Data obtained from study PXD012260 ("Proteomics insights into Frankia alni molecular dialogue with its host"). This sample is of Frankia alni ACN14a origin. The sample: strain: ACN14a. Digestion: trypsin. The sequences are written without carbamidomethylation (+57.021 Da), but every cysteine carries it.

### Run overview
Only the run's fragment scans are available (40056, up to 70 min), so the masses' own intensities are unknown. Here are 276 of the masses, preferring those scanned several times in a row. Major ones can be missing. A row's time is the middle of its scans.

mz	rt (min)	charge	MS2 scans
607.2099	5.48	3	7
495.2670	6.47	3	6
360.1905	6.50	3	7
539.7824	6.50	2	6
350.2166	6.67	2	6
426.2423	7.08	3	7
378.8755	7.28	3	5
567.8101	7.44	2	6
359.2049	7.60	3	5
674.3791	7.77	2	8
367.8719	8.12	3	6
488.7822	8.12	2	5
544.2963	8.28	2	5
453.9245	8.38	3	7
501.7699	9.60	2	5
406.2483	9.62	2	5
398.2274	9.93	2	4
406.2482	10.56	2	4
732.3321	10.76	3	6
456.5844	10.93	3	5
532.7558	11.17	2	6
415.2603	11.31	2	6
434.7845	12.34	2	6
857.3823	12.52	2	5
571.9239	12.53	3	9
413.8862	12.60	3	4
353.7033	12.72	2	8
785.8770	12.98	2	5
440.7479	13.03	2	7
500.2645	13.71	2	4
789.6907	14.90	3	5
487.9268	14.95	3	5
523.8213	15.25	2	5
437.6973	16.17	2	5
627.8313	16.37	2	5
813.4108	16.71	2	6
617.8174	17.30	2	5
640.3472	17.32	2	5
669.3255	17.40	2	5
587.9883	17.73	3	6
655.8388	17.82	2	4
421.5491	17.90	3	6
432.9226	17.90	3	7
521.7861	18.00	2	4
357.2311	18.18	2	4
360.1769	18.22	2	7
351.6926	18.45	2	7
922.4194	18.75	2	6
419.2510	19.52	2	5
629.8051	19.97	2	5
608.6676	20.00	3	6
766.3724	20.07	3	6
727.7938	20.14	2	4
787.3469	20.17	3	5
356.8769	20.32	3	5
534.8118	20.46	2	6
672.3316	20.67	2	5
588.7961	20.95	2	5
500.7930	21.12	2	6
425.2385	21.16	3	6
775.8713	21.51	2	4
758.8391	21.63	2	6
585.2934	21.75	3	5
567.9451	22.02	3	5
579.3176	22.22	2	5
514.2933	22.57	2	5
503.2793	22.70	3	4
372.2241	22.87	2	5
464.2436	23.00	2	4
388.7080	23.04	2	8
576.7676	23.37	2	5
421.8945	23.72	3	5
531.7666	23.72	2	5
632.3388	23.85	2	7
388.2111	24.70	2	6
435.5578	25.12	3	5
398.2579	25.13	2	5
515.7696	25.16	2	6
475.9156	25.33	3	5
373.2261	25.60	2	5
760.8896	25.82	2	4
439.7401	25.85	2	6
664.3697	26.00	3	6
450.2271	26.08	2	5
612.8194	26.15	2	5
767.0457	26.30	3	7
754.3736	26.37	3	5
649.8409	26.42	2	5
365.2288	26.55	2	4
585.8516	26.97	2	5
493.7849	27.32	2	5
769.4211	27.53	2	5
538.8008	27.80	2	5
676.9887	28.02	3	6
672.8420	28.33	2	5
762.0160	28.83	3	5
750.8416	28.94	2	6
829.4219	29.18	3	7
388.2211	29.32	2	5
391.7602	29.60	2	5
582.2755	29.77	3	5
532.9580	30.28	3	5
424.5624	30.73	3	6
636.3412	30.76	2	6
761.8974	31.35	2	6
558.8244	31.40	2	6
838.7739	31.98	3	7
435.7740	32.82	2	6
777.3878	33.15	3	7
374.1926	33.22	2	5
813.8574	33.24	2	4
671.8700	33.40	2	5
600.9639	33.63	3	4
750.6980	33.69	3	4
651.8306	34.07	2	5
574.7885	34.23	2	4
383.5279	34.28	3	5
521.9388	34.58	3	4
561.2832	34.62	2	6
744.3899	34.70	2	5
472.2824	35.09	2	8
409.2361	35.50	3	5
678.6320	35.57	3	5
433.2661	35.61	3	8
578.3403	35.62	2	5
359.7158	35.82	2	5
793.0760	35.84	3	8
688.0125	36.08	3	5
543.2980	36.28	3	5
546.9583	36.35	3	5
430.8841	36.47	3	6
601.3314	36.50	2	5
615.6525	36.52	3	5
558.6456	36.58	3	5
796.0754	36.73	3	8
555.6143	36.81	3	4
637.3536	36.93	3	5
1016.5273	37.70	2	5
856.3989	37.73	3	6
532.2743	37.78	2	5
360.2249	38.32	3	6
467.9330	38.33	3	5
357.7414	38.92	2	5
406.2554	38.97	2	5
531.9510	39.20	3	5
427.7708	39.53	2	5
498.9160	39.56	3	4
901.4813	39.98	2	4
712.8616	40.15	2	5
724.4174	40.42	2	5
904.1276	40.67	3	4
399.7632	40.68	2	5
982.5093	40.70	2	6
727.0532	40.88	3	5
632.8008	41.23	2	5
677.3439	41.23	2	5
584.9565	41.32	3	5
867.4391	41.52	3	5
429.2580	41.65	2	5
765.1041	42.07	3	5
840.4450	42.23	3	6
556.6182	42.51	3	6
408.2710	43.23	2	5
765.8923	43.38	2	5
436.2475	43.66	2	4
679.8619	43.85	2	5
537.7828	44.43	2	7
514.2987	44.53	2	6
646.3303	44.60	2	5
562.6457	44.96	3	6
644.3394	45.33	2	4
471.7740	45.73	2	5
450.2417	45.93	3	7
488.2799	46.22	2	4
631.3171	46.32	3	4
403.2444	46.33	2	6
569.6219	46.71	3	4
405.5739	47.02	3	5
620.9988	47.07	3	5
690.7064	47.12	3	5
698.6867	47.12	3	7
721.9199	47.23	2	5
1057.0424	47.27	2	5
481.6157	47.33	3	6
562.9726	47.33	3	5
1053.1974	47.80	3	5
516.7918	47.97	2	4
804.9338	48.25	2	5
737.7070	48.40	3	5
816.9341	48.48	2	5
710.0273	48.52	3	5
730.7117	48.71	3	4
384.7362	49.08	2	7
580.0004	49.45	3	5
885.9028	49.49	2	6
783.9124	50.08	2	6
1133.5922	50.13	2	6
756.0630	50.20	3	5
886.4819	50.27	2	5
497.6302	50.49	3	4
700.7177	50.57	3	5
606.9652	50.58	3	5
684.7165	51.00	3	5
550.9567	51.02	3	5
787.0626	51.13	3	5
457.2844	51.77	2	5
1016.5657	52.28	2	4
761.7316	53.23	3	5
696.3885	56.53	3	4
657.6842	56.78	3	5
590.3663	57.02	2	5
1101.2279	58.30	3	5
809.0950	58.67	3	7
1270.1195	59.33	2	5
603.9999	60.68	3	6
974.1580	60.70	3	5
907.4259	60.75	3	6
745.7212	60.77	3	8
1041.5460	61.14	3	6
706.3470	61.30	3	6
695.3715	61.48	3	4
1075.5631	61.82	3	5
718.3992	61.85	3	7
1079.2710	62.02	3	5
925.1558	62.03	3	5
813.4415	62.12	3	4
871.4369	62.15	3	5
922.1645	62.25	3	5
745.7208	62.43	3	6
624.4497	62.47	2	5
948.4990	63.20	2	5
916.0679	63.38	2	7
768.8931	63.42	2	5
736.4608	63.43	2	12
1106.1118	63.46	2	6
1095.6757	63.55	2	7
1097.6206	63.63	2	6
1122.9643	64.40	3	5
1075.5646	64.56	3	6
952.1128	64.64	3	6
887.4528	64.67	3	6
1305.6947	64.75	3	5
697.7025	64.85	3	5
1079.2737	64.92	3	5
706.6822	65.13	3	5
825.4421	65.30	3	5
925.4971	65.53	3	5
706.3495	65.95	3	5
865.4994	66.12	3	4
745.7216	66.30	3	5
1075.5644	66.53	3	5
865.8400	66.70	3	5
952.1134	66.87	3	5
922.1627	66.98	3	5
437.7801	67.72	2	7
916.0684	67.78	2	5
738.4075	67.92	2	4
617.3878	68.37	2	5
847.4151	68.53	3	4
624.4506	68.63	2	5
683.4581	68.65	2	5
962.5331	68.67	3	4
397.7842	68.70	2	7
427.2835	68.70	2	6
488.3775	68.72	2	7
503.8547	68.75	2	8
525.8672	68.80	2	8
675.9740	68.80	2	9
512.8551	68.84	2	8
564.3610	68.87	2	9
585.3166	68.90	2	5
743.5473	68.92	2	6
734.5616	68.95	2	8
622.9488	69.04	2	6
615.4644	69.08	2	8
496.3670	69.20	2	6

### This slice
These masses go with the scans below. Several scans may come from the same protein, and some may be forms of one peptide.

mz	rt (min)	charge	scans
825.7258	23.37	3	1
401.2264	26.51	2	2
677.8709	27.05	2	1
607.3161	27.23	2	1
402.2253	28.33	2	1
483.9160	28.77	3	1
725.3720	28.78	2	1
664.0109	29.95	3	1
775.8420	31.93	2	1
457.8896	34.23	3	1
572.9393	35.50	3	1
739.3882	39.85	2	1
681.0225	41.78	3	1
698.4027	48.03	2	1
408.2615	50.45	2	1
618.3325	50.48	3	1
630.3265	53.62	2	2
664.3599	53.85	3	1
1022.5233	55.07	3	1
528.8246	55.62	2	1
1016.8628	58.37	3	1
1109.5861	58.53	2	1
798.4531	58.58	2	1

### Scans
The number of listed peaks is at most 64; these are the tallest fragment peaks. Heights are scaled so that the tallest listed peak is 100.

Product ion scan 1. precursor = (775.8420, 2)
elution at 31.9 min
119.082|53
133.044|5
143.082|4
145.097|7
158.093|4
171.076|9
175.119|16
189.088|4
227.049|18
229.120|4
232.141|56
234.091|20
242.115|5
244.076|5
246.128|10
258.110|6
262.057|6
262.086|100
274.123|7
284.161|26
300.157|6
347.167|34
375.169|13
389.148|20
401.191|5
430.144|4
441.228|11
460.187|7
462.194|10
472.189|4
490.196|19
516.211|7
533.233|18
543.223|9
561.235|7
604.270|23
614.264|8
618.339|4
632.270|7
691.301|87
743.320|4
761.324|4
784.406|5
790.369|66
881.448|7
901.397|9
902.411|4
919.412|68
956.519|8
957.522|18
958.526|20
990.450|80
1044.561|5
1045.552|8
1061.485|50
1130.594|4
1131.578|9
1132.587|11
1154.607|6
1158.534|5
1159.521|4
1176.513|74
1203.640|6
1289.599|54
Annotated peaks: 133.044 imm. C(cam), 143.082 int(AA), 158.093 y1-NH3, 175.119 y1, 229.120 int(LD), 232.141 y2, 234.091 a2, 244.076 b2-H2O, 246.128 int(CL-CO), 258.110 int(DAA), 262.086 b2, 274.123 int(CL), 300.157 int(LDA), 347.167 y3, 375.169 b3, 389.148 int(CLD), 460.187 int(CLDA), 462.194 y4, 472.189 b4-H2O, 490.196 b4, 516.211 y5-NH3, 533.233 y5, 543.223 b5-H2O, 561.235 b5, 604.270 y6, 614.264 b6-H2O, 632.270 b6, 691.301 y7, 790.369 y8, 901.397 y9-H2O, 919.412 y9, 990.450 y10, 1061.485 y11, 1176.513 y12, 1289.599 y13
Rank 1: TCLDAAEVSAADDGR
Chance of being right: 99%
From: Pyruvate dehydrogenase E1 component, beta subunit (FRAAL0070, Q0RUI7)

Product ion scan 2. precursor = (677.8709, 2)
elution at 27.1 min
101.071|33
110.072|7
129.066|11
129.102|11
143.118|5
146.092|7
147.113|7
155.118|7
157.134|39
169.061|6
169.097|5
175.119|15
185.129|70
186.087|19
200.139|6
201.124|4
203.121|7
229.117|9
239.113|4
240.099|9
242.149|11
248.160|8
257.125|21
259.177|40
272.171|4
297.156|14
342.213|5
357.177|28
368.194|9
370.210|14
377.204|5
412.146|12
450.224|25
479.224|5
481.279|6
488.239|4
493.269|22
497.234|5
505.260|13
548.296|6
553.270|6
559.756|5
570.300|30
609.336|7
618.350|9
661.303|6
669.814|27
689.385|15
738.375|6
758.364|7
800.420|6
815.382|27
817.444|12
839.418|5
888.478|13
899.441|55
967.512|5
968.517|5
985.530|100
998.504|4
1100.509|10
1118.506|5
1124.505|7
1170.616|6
Annotated peaks: 101.071 imm. Q, 129.066 int(AG), 129.102 y1-H2O, 147.113 y1, 157.134 a2, 169.097 int(PA), 185.129 b2, 186.087 int(GQ), 242.149 b3, 248.160 y2, 297.156 int(QPA), 342.213 a4, 368.194 int(PAQA), 370.210 b4, 377.204 y3, 481.279 int(PAQAL), 488.239 y4-NH3, 493.269 y9^2+, 505.260 y4, 548.296 y10-H2O^2+, 609.336 int(PAQALQ), 618.350 y5, 689.385 y6, 800.420 y7-NH3, 817.444 y7, 888.478 y8, 967.512 y9-H2O, 968.517 y9-NH3, 985.530 y9, 1170.616 y11
Rank 1: LAGQPAQALQETK
Chance of being right: 99%
From: Enoyl-CoA hydratase (FRAAL5483, Q0REJ3)
Looks chimeric with: QQDGLGGMPPGGSR (2+), giving 175.119 y1, 257.125 b2, 570.300 y6, 758.364 y8, 815.382 y9, 1100.509 y12

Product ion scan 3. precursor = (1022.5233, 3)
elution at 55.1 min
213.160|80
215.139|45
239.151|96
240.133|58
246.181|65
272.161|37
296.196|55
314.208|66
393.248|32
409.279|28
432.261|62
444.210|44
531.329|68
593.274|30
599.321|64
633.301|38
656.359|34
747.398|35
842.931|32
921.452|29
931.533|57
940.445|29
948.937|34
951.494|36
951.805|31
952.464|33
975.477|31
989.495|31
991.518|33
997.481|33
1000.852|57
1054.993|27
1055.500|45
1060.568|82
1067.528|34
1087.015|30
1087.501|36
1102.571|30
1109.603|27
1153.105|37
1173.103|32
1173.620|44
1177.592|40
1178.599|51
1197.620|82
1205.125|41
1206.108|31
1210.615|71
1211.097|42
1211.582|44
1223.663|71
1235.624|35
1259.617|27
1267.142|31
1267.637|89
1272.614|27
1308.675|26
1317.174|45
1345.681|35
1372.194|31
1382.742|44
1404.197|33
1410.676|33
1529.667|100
Annotated peaks: 213.160 b2, 246.181 y2, 296.196 b3-H2O, 314.208 b3, 409.279 b4-H2O, 432.261 y3, 444.210 int(TLND), 531.329 y4, 599.321 y10^2+, 656.359 b6, 747.398 y6, 921.452 y16^2+, 931.533 y8, 1060.568 y9, 1067.528 b19^2+, 1109.603 b10, 1173.103 y21-CH4SO^2+, 1197.620 y10, 1205.125 y21^2+, 1223.663 b11, 1267.637 b23^2+, 1317.174 b24^2+
Rank 1: VITLNDPDKLNPM[Oxidation]TDALHEALTDVWVK as its M+1 isotope
Chance of being right: 90%
From: Enoyl-CoA hydratase (FRAAL5483, Q0REJ3)

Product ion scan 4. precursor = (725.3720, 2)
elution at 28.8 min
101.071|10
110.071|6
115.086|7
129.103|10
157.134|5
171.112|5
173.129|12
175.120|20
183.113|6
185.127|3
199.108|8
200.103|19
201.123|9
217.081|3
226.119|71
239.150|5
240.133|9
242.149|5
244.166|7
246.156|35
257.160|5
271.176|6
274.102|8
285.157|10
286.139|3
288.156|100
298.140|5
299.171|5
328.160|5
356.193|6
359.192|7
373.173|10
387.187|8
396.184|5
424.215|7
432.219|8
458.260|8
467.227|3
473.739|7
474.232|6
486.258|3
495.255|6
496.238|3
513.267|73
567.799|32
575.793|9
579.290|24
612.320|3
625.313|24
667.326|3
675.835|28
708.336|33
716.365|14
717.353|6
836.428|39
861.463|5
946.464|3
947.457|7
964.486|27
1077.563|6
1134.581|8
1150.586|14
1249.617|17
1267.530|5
Annotated peaks: 101.071 imm. Q, 171.112 int(GL), 173.129 a2, 175.120 y1, 183.113 b2-H2O, 201.123 b2, 217.081 int(TD), 242.149 int(LQ), 246.156 y2, 257.160 int(QK), 274.102 int(TDG), 286.139 int(DGL), 288.156 a3, 298.140 b3-H2O, 299.171 int(GLQ), 373.173 b4, 387.187 int(TDGL), 432.219 y4, 458.260 a5, 473.739 y8-H2O^2+, 474.232 y8-NH3^2+, 486.258 b5, 567.799 y10^2+, 579.290 y5, 625.313 y11^2+, 667.326 y12-NH3^2+, 675.835 y12^2+, 708.336 y6, 716.365 p-H2O^2+, 836.428 y7, 946.464 y8-H2O, 947.457 y8-NH3, 964.486 y8, 1077.563 y9, 1134.581 y10, 1249.617 y11
Rank 1: VTDGLQKEFGEAR
Chance of being right: 99%
From: Pyruvate dehydrogenase E1 component, beta subunit (FRAAL0070, Q0RUI7)

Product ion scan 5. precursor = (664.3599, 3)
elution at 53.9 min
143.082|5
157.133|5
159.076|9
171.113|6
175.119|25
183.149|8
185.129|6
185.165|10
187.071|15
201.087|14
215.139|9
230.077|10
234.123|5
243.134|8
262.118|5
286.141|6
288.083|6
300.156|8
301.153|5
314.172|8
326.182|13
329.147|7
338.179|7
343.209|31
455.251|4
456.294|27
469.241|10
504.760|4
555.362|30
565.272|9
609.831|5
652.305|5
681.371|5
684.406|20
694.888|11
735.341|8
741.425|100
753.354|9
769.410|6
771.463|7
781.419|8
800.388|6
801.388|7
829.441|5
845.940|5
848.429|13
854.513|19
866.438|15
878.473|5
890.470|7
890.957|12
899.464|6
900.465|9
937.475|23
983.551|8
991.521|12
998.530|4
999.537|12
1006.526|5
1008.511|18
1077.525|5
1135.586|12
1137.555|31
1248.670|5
Annotated peaks: 143.082 int(AA), 157.133 int(IA-CO), 159.076 int(GE-CO), 171.113 int(IG), 175.119 y1, 185.129 int(IA), 187.071 int(GE), 201.087 int(AE), 215.139 int(TI), 243.134 int(EI), 286.141 int(GEV), 300.156 int(EIG), 314.172 int(AEI), 326.182 y3-NH3, 343.209 y3, 456.294 y4, 469.241 b9^2+, 504.760 b10^2+, 555.362 y5, 565.272 b5, 652.305 b6, 684.406 y6, 735.341 b7-H2O, 741.425 y7, 753.354 b7, 848.429 b8-H2O, 854.513 y8, 866.438 b8, 900.465 b18-NH3^2+, 937.475 b9, 983.551 y9, 1008.511 b10, 1137.555 b11
Rank 1: ANEHLSTIAAEIGEVIPAR
Chance of being right: 99%
From: Mannosylglycerate hydrolase MGH1-like glycoside hydrolase domain-containing protein (FRAAL5698, Q0RDY6)

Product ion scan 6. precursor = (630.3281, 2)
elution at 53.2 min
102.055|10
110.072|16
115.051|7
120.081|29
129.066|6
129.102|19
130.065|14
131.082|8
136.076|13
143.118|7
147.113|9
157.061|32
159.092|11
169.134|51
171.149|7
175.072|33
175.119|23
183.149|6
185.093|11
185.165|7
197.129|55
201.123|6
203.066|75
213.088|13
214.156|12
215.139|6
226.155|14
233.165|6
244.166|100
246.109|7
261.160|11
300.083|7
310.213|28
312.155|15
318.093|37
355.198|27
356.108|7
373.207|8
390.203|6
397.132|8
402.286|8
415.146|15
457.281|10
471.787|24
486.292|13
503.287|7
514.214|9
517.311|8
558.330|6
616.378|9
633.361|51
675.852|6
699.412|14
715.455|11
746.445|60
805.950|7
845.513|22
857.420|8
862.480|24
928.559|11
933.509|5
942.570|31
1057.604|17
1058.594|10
Annotated peaks: 102.055 imm. E, 120.081 imm. F, 129.102 y1-H2O, 147.113 y1, 169.134 int(PV-CO), 175.072 a2, 185.093 int(DP-CO), 197.129 int(PV), 203.066 b2, 213.088 int(DP), 226.155 y2-H2O, 233.165 int(IF-CO), 244.166 y2, 261.160 int(IF), 300.083 b3-H2O, 310.213 int(PVI), 312.155 int(DPV), 318.093 b3, 355.198 y3-H2O, 373.207 y3, 390.203 int(FLE), 397.132 b4-H2O, 415.146 b4, 457.281 int(PVIF), 471.787 y8^2+, 486.292 y4, 503.287 int(IFLE), 514.214 b5, 633.361 y5, 699.412 int(PVIFLE), 746.445 y6, 845.513 y7, 942.570 y8
Rank 1: SDDPVIFLEPK
Chance of being right: 99%
From: Pyruvate dehydrogenase E1 component, beta subunit (FRAAL0070, Q0RUI7)
Looks chimeric with: QIAFNSGLEGGVVVDKVR (3+), giving 175.119 y1, 402.286 y3, 517.311 y4, 616.378 y5, 928.559 y9, 1057.604 y10

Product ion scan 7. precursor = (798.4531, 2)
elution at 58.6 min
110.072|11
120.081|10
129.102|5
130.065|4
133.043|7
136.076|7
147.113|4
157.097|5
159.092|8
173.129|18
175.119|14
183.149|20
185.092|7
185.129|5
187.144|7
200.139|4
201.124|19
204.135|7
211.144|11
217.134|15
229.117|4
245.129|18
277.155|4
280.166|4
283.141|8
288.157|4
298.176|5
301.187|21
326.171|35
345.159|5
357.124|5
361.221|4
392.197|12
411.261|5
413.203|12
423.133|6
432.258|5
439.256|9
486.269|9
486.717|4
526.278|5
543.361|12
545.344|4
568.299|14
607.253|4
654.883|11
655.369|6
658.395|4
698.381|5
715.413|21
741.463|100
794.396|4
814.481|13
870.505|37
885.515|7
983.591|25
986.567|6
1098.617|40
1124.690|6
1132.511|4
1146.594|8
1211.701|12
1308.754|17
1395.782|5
Annotated peaks: 157.097 int(SP-CO), 173.129 a2, 175.119 y1, 183.149 int(PL-CO), 185.092 int(SP), 201.124 b2, 211.144 int(PL), 229.117 int(LD), 280.166 int(LSP-H2O), 288.157 b3, 298.176 int(LSP), 326.171 int(PLD), 361.221 y3, 411.261 int(LSPL), 413.203 int(SPLD), 432.258 y4, 439.256 int(PLDL), 545.344 y5, 568.299 int(PLDLE), 654.883 y12^2+, 741.463 y7, 870.505 y8, 983.591 y9, 1098.617 y10, 1211.701 y11, 1308.754 y12, 1395.782 y13
Rank 1: SLSPLDLEPVLASVR
Chance of being right: 99%
From: Pyruvate dehydrogenase E1 component, beta subunit (FRAAL0070, Q0RUI7)
Looks chimeric with: IACFDPGQTAAICTAVGDALLAR (3+), giving 185.129 b2, 345.159 b3, 543.361 y5, 607.253 b5, 715.413 y7, 814.481 y8, 885.515 y9, 986.567 y10, 1132.511 b11, 1146.594 y11

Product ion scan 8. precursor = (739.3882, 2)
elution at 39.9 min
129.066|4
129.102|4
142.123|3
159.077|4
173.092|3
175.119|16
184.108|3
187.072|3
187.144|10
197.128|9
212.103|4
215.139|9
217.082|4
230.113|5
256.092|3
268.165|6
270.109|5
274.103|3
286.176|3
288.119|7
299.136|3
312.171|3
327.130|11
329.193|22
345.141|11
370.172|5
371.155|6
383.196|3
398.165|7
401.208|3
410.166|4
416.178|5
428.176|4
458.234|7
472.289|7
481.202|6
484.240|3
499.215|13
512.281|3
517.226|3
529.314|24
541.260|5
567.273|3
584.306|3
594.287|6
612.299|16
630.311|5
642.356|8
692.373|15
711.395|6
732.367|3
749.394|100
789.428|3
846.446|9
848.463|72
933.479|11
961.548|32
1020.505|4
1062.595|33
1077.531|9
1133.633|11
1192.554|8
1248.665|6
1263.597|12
Annotated peaks: 129.066 b2, 159.077 int(GT), 173.092 int(AT), 175.119 y1, 187.072 int(DA), 187.144 int(TL-CO), 197.128 int(TL-H2O), 212.103 b3-H2O, 215.139 int(TL), 217.082 int(TD), 230.113 b3, 256.092 int(GTD-H2O), 268.165 int(ATL-H2O), 270.109 int(TDA-H2O), 274.103 int(GTD), 286.176 int(ATL), 288.119 int(TDA), 327.130 b4-H2O, 345.141 b4, 398.165 b5-H2O, 416.178 b5, 472.289 y4, 499.215 b6-H2O, 512.281 y5-NH3, 517.226 b6, 529.314 y5, 612.299 b7-H2O, 630.311 b7, 692.373 y6, 732.367 y7-NH3, 749.394 y7, 848.463 y8, 961.548 y9, 1062.595 y10, 1133.633 y11, 1248.665 y12
Rank 1: AGTDATLVGYGPTVR
Chance of being right: 99%
From: Pyruvate dehydrogenase E1 component, beta subunit (FRAAL0070, Q0RUI7)

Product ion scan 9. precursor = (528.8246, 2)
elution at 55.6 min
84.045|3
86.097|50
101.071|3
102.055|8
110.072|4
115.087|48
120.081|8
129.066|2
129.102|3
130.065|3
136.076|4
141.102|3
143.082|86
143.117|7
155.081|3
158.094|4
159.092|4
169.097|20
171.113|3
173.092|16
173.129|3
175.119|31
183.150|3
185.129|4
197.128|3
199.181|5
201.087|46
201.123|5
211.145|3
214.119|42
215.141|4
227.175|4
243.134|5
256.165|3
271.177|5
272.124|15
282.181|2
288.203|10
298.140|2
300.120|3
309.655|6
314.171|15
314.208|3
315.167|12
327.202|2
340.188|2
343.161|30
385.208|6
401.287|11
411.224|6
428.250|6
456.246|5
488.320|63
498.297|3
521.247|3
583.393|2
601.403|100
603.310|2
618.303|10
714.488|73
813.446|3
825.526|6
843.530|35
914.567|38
Annotated peaks: 84.045 imm. E-H2O, 86.097 imm. L/I, 102.055 imm. E, 115.087 a2, 143.082 b2, 158.094 y1-NH3, 173.092 int(AE-CO), 173.129 int(LS-CO), 175.119 y1, 199.181 int(IL-CO), 201.087 int(AE), 201.123 int(LS), 214.119 b3, 215.141 int(EI-CO), 227.175 int(IL), 243.134 int(EI), 271.177 y2-NH3, 272.124 int(AAE), 288.203 y2, 314.171 int(AEI), 314.208 int(ILS), 315.167 a4, 343.161 b4, 385.208 int(AAEI), 401.287 y3, 428.250 a5, 456.246 b5, 488.320 y4, 583.393 y5-H2O, 601.403 y5, 714.488 y6, 825.526 y7-H2O, 843.530 y7, 914.567 y8
Rank 1: AAAEILSLLR
Chance of being right: 99%
From: Mannosylglycerate hydrolase MGH1-like glycoside hydrolase domain-containing protein (FRAAL5698, Q0RDY6)

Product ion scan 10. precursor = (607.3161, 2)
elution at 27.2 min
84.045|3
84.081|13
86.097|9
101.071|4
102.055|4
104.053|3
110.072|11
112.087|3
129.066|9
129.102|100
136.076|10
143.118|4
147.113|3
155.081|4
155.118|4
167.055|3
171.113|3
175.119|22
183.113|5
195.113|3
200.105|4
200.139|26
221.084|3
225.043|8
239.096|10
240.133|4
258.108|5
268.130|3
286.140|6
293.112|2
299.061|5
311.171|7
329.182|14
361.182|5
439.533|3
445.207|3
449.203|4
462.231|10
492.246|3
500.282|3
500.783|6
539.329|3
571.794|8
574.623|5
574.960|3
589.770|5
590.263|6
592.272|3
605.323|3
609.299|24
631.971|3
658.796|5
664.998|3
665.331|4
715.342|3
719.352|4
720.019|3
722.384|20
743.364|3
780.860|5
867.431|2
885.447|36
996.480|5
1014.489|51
Annotated peaks: 84.045 imm. E-H2O, 84.081 imm. K-NH3, 86.097 imm. L/I, 102.055 imm. E, 112.087 imm. R-NH3, 136.076 imm. Y, 175.119 y1, 183.113 b2-NH3, 200.139 b2, 293.112 int(EY), 311.171 b3-H2O, 329.182 b3, 361.182 y3, 445.207 y4-NH3, 462.231 y4, 492.246 b4, 571.794 y9^2+, 592.272 y5-NH3, 605.323 b5, 609.299 y5, 722.384 y6, 867.431 y7-H2O, 885.447 y7, 996.480 y8-H2O, 1014.489 y8
Rank 1: AKEYLFTGER
Chance of being right: 99%
From: Enoyl-CoA hydratase (FRAAL5483, Q0REJ3)

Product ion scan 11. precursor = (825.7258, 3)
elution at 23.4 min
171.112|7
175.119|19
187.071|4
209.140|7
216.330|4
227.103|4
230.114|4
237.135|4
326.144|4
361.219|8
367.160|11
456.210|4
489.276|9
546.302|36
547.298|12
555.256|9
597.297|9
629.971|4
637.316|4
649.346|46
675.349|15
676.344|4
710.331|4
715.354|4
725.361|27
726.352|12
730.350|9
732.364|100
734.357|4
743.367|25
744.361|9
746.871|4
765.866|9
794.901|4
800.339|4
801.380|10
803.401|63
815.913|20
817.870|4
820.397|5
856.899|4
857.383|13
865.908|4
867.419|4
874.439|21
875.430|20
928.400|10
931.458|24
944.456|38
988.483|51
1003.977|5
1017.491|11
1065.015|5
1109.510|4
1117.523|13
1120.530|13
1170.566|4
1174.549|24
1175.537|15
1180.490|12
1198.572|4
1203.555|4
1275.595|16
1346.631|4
Annotated peaks: 171.112 b2, 175.119 y1, 187.071 int(EG), 227.103 int(PE), 230.114 int(TQ), 361.219 y3, 456.210 int(PEGTA), 489.276 y5, 546.302 y6, 597.297 b7-H2O, 675.349 y7, 725.361 b9-H2O, 726.352 b9-NH3, 732.364 y8, 743.367 b9, 803.401 y9, 856.899 y20-H2O^2+, 857.383 y20-NH3^2+, 865.908 y20^2+, 874.439 y10, 931.458 y11, 988.483 y12, 1117.523 y13, 1174.549 y14, 1198.572 b14, 1275.595 y15, 1346.631 y16
Rank 1: VATQGGTGAPEGTATGEGGAAGEGGASVR as its M+2 isotope
Chance of being right: 99%
From: Transcriptional regulator (GntR-family) (FRAAL0177, Q0RU87)

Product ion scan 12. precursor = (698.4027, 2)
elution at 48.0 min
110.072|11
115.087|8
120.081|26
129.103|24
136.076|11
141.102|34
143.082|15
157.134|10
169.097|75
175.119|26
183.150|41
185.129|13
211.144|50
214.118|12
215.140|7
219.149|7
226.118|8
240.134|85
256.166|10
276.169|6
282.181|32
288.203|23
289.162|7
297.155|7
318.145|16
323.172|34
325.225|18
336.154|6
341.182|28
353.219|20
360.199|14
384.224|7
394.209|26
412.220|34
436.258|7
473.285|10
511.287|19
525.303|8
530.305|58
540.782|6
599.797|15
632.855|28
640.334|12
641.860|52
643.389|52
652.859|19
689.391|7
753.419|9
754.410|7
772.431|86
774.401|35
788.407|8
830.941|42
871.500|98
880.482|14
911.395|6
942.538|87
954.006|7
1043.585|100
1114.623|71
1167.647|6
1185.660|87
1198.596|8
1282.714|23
Annotated peaks: 115.087 int(AA-CO), 141.102 int(PA-CO), 143.082 int(AA), 157.134 int(LA-CO), 169.097 int(PA), 175.119 y1, 183.150 a2, 185.129 int(LA), 211.144 b2, 240.134 int(PAA), 282.181 b3, 289.162 y2, 325.225 a4, 341.182 int(PAAT), 353.219 b4, 360.199 y3, 412.220 int(PAATA), 436.258 y8^2+, 473.285 y4, 511.287 int(PAATAV), 525.303 b6, 530.305 y5, 632.855 y13-H2O^2+, 641.860 y13^2+, 643.389 y6, 689.391 p-H2O^2+, 753.419 b8, 772.431 y7, 871.500 y8, 942.538 y9, 1043.585 y10, 1114.623 y11, 1167.647 y12-H2O, 1185.660 y12, 1282.714 y13
Rank 1: IPAATAVELGLANR
Chance of being right: 99%
From: Enoyl-CoA hydratase (FRAAL5483, Q0REJ3)

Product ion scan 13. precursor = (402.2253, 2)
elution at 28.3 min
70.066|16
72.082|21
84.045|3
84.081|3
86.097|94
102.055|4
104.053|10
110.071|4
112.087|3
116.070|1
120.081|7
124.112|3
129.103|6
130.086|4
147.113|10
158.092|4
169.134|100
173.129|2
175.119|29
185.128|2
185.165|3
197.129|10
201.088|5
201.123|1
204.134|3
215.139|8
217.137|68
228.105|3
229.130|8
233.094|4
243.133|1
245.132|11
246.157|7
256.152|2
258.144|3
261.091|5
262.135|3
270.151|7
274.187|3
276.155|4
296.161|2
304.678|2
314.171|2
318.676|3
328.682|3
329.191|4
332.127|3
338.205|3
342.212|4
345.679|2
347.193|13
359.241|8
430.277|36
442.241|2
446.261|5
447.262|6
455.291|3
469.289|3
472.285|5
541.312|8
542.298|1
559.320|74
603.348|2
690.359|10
Annotated peaks: 84.045 imm. E-H2O, 86.097 imm. L/I, 102.055 imm. E, 104.053 imm. M, 112.087 imm. R-NH3, 158.092 y1-NH3, 175.119 y1, 185.128 int(AI), 201.088 int(EA), 217.137 a2, 229.130 y2-NH3, 233.094 int(ME-CO), 245.132 b2, 246.157 y2, 261.091 int(ME), 296.161 int(EAI-H2O), 314.171 int(EAI), 332.127 int(MEA), 342.212 y3-NH3, 345.679 y6^2+, 359.241 y3, 430.277 y4, 541.312 y5-H2O, 542.298 y5-NH3, 559.320 y5, 690.359 y6
Rank 1: LMEAIAR
Chance of being right: 70%
Close rivals: LMEALAR 30%
These differ only by I and L, which have the same mass.
From: Uncharacterized protein (FRAAL5174, Q0RFD2)

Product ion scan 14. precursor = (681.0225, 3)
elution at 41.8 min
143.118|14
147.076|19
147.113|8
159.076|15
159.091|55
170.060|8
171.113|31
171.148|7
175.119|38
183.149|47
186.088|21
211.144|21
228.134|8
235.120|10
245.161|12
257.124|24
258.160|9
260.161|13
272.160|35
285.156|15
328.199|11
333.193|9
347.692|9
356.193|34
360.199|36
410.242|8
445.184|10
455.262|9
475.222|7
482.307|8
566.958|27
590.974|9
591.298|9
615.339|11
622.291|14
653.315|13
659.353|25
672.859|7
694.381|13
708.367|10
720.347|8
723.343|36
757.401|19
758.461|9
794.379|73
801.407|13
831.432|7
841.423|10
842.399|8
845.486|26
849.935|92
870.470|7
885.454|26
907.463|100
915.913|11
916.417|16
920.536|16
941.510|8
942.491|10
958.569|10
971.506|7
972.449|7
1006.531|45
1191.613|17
Annotated peaks: 159.076 b2, 159.091 imm. W, 175.119 y1, 272.160 b3, 347.692 y5^2+, 615.339 y9^2+, 694.381 y5, 708.367 y11^2+, 794.379 b8-H2O, 801.407 y12^2+, 831.432 y6, 841.423 y13-NH3^2+, 849.935 y13^2+, 885.454 y14^2+
Rank 1: TGLAPWADRIEHPHWVR
Chance of being right: 99%
From: DNA-binding protein (FRAAL4850, Q0RG98)

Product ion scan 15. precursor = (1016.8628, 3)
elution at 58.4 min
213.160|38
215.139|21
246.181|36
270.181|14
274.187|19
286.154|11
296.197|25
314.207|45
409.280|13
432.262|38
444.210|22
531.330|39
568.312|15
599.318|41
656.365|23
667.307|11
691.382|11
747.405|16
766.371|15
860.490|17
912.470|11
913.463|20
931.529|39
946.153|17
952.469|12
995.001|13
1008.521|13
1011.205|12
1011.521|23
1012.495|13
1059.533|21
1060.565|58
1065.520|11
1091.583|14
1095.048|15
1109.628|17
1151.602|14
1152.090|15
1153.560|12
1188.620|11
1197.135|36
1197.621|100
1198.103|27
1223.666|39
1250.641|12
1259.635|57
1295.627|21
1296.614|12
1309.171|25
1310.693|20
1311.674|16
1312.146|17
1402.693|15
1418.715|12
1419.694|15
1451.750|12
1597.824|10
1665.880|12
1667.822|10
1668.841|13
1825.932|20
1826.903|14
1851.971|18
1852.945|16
Annotated peaks: 213.160 b2, 215.139 int(IT), 246.181 y2, 286.154 int(VW), 296.197 b3-H2O, 314.207 b3, 409.280 b4-H2O, 432.262 y3, 444.210 int(TLND), 531.330 y4, 568.312 int(PDKLN), 599.318 y10^2+, 656.365 b6, 691.382 y12^2+, 747.405 y6, 860.490 y7, 912.470 y24^3+, 913.463 y16^2+, 931.529 y8, 946.153 y25^3+, 995.001 b18^2+, 1011.205 p-NH3^3+, 1059.533 b19^2+, 1060.565 y9, 1095.048 b20^2+, 1109.628 b10, 1151.602 b21^2+, 1188.620 y21-NH3^2+, 1197.135 y21^2+, 1197.621 y10, 1223.666 b11, 1250.641 b23-H2O^2+, 1259.635 b23^2+, 1309.171 b24^2+, 1310.693 y11, 1418.715 y25^2+, 1451.750 b13, 1597.824 y14, 1667.822 b15, 1825.932 y16, 1851.971 b17
Rank 1: VITLNDPDKLNPMTDALHEALTDVWVK
Chance of being right: 99%
From: Enoyl-CoA hydratase (FRAAL5483, Q0REJ3)

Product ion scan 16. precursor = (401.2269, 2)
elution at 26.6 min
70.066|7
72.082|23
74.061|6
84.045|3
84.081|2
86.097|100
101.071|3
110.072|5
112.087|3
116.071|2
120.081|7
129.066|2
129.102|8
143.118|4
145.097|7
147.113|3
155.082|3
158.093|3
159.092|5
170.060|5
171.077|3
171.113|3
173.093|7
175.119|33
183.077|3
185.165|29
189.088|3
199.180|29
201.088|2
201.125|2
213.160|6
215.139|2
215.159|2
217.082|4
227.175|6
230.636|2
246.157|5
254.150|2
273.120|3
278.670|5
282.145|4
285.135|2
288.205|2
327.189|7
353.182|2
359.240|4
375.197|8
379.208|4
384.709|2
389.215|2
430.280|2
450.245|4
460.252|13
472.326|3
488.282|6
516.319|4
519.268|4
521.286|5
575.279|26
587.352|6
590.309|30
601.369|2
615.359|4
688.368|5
Annotated peaks: 72.082 imm. V, 86.097 imm. L/I, 112.087 imm. R-NH3, 143.118 int(AV-CO), 158.093 y1-NH3, 171.113 int(AV), 175.119 y1, 199.180 a2, 227.175 b2, 273.120 y2-NH3, 389.215 y3, 460.252 y4, 575.279 y5, 688.368 y6
Rank 1: ILDAVDR
Chance of being right: 85%
From: Pyruvate dehydrogenase E1 component, beta subunit (FRAAL0070, Q0RUI7)

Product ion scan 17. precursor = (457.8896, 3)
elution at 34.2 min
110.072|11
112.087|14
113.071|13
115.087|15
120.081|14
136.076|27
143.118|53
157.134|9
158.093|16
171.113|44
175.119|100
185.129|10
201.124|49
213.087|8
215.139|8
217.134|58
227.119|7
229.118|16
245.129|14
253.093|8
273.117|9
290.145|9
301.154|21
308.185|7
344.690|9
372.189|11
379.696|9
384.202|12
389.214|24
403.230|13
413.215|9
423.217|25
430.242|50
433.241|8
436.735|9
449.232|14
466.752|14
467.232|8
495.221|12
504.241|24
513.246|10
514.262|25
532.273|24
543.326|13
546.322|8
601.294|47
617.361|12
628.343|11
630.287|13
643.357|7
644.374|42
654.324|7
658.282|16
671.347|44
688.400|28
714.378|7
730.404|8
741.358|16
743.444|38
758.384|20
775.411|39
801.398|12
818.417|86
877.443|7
Annotated peaks: 110.072 imm. H, 112.087 imm. R-NH3, 136.076 imm. Y, 158.093 y1-NH3, 175.119 y1, 215.139 a2, 273.117 y2-NH3, 290.145 y2, 301.154 y5^2+, 372.189 y3-NH3, 389.214 y3, 495.221 b4, 504.241 y4, 601.294 y5, 630.287 a5, 658.282 b5, 714.378 y6, 877.443 y7
Rank 1: LEDHYLPDVDR
Chance of being right: 99%
From: Pyruvate dehydrogenase E1 component, beta subunit (FRAAL0070, Q0RUI7)
Looks chimeric with: AVVTLPGTR (2+), giving 171.113 b2, 430.242 y4, 543.326 y5, 644.374 y6, 743.444 y7

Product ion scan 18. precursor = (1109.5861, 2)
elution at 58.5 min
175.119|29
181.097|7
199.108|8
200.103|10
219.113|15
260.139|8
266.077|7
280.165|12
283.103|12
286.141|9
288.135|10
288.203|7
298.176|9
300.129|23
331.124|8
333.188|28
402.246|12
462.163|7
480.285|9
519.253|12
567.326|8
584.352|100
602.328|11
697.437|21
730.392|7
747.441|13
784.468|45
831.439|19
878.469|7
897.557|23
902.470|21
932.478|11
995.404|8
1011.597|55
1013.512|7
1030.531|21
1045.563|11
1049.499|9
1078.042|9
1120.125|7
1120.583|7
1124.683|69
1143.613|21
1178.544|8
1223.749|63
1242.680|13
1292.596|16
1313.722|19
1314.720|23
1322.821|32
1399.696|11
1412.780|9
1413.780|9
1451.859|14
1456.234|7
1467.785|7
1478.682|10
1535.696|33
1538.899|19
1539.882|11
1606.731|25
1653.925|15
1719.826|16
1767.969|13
Annotated peaks: 175.119 y1, 200.103 int(QA), 219.113 b2, 280.165 int(SLP-H2O), 288.203 y2, 298.176 int(SLP), 331.124 int(TND), 462.163 int(MTND), 567.326 y5-NH3, 584.352 y5, 697.437 y6, 784.468 y7, 897.557 y8, 995.404 b9, 1011.597 y9, 1124.683 y10, 1223.749 y11, 1322.821 y12, 1451.859 y13, 1538.899 y14, 1653.925 y15, 1767.969 y16
Rank 1: FAMTNDSEVVLNLSLPQALR
Chance of being right: 99%
From: Uncharacterized protein (FRAAL5174, Q0RFD2)

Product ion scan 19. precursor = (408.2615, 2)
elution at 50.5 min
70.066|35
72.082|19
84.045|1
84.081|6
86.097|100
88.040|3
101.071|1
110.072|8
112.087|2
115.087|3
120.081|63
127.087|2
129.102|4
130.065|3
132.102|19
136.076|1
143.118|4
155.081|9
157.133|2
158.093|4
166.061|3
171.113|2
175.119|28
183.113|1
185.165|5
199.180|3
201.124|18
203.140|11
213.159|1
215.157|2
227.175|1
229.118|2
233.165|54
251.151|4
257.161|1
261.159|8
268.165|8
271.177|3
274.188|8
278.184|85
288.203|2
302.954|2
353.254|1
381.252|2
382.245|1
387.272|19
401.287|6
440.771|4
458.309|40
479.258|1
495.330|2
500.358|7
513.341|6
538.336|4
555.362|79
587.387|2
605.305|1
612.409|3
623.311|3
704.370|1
Annotated peaks: 70.066 imm. P, 86.097 imm. L/I, 112.087 imm. R-NH3, 120.081 imm. F, 127.087 int(PG-CO), 143.118 int(GL-CO), 155.081 int(PG), 158.093 y1-NH3, 171.113 int(GL), 175.119 y1, 199.180 int(LL-CO), 227.175 int(LL), 233.165 a2, 261.159 b2, 268.165 int(PGL), 271.177 y2-NH3, 278.184 y5^2+, 288.203 y2, 381.252 int(PGLL), 401.287 y3, 458.309 y4, 538.336 y5-NH3, 555.362 y5
Rank 1: LFPGLLR
Chance of being right: 99%
From: Mannosylglycerate hydrolase MGH1-like glycoside hydrolase domain-containing protein (FRAAL5698, Q0RDY6)

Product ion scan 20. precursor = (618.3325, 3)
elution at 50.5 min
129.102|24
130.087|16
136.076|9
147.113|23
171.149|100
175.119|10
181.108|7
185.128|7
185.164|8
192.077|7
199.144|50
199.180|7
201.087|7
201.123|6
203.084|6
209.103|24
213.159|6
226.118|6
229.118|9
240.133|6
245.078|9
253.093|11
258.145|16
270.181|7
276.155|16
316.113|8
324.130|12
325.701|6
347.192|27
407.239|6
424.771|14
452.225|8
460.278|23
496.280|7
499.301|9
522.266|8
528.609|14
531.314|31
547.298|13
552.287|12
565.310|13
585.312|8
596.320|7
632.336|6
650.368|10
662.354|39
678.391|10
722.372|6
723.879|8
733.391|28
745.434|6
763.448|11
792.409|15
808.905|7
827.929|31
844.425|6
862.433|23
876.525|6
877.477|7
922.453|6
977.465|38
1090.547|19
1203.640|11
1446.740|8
Annotated peaks: 129.102 y1-H2O, 130.087 y1-NH3, 147.113 y1, 171.149 a2, 181.108 int(AH-CO), 185.128 int(AL), 199.144 b2, 201.087 int(EA), 201.123 int(LD-CO), 203.084 int(AM), 209.103 int(AH), 229.118 int(LD), 245.078 int(DE), 253.093 int(HD), 258.145 y2-H2O, 270.181 b3, 276.155 y2, 316.113 int(DEA), 324.130 int(AHD), 347.192 y3, 407.239 b4, 452.225 int(AHDK), 460.278 y4, 496.280 b9^2+, 522.266 b5, 528.609 y14^3+, 531.314 y5, 552.287 b10-NH3^2+, 585.312 y16^3+, 596.320 b11^2+, 650.368 b6, 662.354 y6, 723.879 y13^2+, 733.391 y7, 745.434 b7-H2O, 763.448 b7, 792.409 y14^2+, 827.929 y15^2+, 844.425 y8-H2O, 862.433 y8, 876.525 b8, 977.465 y9, 1090.547 y10, 1203.640 y11, 1446.740 y13
Rank 1: VVAHDKLLDEAMALAEK
Chance of being right: 99%
From: Enoyl-CoA hydratase (FRAAL5483, Q0REJ3)

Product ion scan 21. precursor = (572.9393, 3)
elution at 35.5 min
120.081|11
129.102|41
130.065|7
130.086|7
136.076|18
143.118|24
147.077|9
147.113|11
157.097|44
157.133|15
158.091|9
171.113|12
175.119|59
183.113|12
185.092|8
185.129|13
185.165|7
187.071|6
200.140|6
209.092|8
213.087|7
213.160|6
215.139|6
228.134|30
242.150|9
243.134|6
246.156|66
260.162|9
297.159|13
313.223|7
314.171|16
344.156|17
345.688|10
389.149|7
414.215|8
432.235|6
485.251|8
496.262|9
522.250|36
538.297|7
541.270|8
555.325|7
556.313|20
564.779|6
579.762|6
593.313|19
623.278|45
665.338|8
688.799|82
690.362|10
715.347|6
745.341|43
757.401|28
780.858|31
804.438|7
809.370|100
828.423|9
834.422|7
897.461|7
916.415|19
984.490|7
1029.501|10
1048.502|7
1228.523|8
Annotated peaks: 120.081 imm. F, 129.102 a2, 136.076 imm. Y, 157.097 b2, 157.133 int(AL-CO), 158.091 y1-NH3, 175.119 y1, 185.129 int(AL), 187.071 int(GE), 200.140 a3, 228.134 b3, 242.150 int(GAL), 414.215 y6^2+, 485.251 y3, 522.250 y8^2+, 579.762 y9^2+, 623.278 y10^2+, 688.799 y11^2+, 745.341 y12^2+, 780.858 y13^2+, 809.370 y14^2+, 1228.523 y10-NH3
Rank 1: VGALMSDSERGEFYR
Chance of being right: 99%
From: Mannosylglycerate hydrolase MGH1-like glycoside hydrolase domain-containing protein (FRAAL5698, Q0RDY6)

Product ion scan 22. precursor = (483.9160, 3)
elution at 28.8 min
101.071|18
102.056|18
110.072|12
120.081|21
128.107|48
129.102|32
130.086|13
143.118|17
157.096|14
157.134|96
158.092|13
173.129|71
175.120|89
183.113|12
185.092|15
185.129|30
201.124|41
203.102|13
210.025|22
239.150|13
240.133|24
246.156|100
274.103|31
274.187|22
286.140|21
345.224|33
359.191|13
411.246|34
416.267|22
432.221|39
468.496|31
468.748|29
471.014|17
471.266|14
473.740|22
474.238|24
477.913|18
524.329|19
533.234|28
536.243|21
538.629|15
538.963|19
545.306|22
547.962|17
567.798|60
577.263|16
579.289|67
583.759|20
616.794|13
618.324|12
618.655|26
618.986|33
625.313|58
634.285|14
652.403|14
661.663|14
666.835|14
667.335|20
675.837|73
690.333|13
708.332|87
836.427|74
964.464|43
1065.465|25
The same neutral mass as scan 4, in a different charge state and at about the same time. The peaks in common include that scan's y2, y4, y5, y6, y7, y10^2+, y11^2+ and y12^2+.
Annotated peaks: 101.071 imm. Q, 102.056 imm. E, 120.081 imm. F, 158.092 y1-NH3, 173.129 a2, 175.120 y1, 183.113 b2-H2O, 201.124 b2, 246.156 y2, 274.103 int(TDG), 286.140 int(DGL), 432.221 y4, 473.740 y8-H2O^2+, 474.238 y8-NH3^2+, 477.913 p-H2O^3+, 567.798 y10^2+, 579.289 y5, 616.794 y11-NH3^2+, 625.313 y11^2+, 666.835 y12-H2O^2+, 667.335 y12-H2O^2+ isotope, 675.837 y12^2+, 708.332 y6, 836.427 y7
Rank 1: VTDGLQKEFGEAR
Chance of being right: 99%
From: Pyruvate dehydrogenase E1 component, beta subunit (FRAAL0070, Q0RUI7)

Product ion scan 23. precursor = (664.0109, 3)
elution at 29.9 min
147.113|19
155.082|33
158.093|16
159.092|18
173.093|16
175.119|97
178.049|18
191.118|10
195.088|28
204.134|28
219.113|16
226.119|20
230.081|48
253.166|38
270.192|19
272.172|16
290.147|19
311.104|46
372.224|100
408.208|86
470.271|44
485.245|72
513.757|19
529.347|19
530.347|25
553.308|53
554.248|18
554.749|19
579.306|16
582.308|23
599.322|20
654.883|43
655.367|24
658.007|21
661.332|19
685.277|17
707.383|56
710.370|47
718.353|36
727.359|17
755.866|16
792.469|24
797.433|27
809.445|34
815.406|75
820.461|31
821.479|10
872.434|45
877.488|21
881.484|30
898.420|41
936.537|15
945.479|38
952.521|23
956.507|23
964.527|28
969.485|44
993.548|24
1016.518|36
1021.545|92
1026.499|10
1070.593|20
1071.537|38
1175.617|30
Annotated peaks: 147.113 y1, 155.082 int(PG), 175.119 b3-H2O^2+, 204.134 y2, 226.119 int(PAG), 253.166 b2-NH3, 270.192 b2, 372.224 y4, 408.208 y9^2+, 485.245 y11^2+, 513.757 y12^2+, 553.308 b5, 579.306 b13-H2O^2+, 658.007 p-H2O^3+, 661.332 y7, 707.383 b7, 718.353 y8, 792.469 a8, 815.406 y9, 820.461 b8, 872.434 y10, 877.488 b9, 964.527 b10, 969.485 y11, 993.548 a11, 1021.545 b11, 1026.499 y12, 1175.617 b13
Rank 1: IRPGEPGLGSGPGPGGTMPAGK
Chance of being right: 99%
From: Transcriptional regulator (GntR-family) (FRAAL0177, Q0RU87)

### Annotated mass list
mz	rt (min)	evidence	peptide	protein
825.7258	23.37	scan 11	VATQGGTGAPEGTATGEGGAAGEGGASVR as its M+2 isotope	Transcriptional regulator (GntR-family) (Q0RU87)
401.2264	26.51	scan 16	ILDAVDR	Pyruvate dehydrogenase E1 component, beta subunit (Q0RUI7)
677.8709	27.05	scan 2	LAGQPAQALQETK	Enoyl-CoA hydratase (Q0REJ3)
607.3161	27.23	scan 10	AKEYLFTGER	Enoyl-CoA hydratase (Q0REJ3)
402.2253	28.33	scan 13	LMEAIAR (I or L uncertain)	Uncharacterized protein (Q0RFD2)
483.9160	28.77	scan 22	VTDGLQKEFGEAR	Pyruvate dehydrogenase E1 component, beta subunit (Q0RUI7)
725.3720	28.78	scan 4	VTDGLQKEFGEAR	Pyruvate dehydrogenase E1 component, beta subunit (Q0RUI7)
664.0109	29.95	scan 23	IRPGEPGLGSGPGPGGTMPAGK	Transcriptional regulator (GntR-family) (Q0RU87)
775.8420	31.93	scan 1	TCLDAAEVSAADDGR	Pyruvate dehydrogenase E1 component, beta subunit (Q0RUI7)
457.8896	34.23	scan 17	LEDHYLPDVDR	Pyruvate dehydrogenase E1 component, beta subunit (Q0RUI7)
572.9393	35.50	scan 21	VGALMSDSERGEFYR	Mannosylglycerate hydrolase MGH1-like glycoside hydrolase domain-containing protein (Q0RDY6)
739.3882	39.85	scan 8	AGTDATLVGYGPTVR	Pyruvate dehydrogenase E1 component, beta subunit (Q0RUI7)
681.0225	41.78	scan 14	TGLAPWADRIEHPHWVR	DNA-binding protein (Q0RG98)
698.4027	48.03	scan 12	IPAATAVELGLANR	Enoyl-CoA hydratase (Q0REJ3)
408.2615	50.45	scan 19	LFPGLLR	Mannosylglycerate hydrolase MGH1-like glycoside hydrolase domain-containing protein (Q0RDY6)
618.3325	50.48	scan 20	VVAHDKLLDEAMALAEK	Enoyl-CoA hydratase (Q0REJ3)
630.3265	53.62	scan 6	SDDPVIFLEPK	Pyruvate dehydrogenase E1 component, beta subunit (Q0RUI7)
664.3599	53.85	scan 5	ANEHLSTIAAEIGEVIPAR	Mannosylglycerate hydrolase MGH1-like glycoside hydrolase domain-containing protein (Q0RDY6)
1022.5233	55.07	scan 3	VITLNDPDKLNPM[Oxidation]TDALHEALTDVWVK as its M+1 isotope	Enoyl-CoA hydratase (Q0REJ3)
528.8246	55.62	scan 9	AAAEILSLLR	Mannosylglycerate hydrolase MGH1-like glycoside hydrolase domain-containing protein (Q0RDY6)
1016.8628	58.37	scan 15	VITLNDPDKLNPMTDALHEALTDVWVK	Enoyl-CoA hydratase (Q0REJ3)
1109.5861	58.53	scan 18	FAMTNDSEVVLNLSLPQALR	Uncharacterized protein (Q0RFD2)
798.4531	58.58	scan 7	SLSPLDLEPVLASVR	Pyruvate dehydrogenase E1 component, beta subunit (Q0RUI7)

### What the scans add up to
- Scans 1, 4, 6, 7, 8, 16, 17 and 22: 7 peptides of Pyruvate dehydrogenase E1 component, beta subunit (FRAAL0070, Q0RUI7). These scans cover residues 65-77, 189-199, 232-261, 270-284 and 336-353 of its 357 residues.
- Scans 2, 3, 10, 12, 15 and 20: 5 peptides of Enoyl-CoA hydratase (FRAAL5483, Q0REJ3). These scans cover residues 19-45 and 162-215 of its 262 residues.
- Scans 5, 9, 19 and 21: 4 peptides of Mannosylglycerate hydrolase MGH1-like glycoside hydrolase domain-containing protein (FRAAL5698, Q0RDY6). These scans cover residues 71-80, 137-151, 153-159 and 277-295 of its 456 residues.
- Scans 11 and 23: 2 peptides of Transcriptional regulator (GntR-family) (FRAAL0177, Q0RU87). These scans cover residues 282-310 and 316-337 of its 567 residues.
- Scans 13 and 18: 2 peptides of Uncharacterized protein (FRAAL5174, Q0RFD2). These scans cover residues 8-34 of its 72 residues.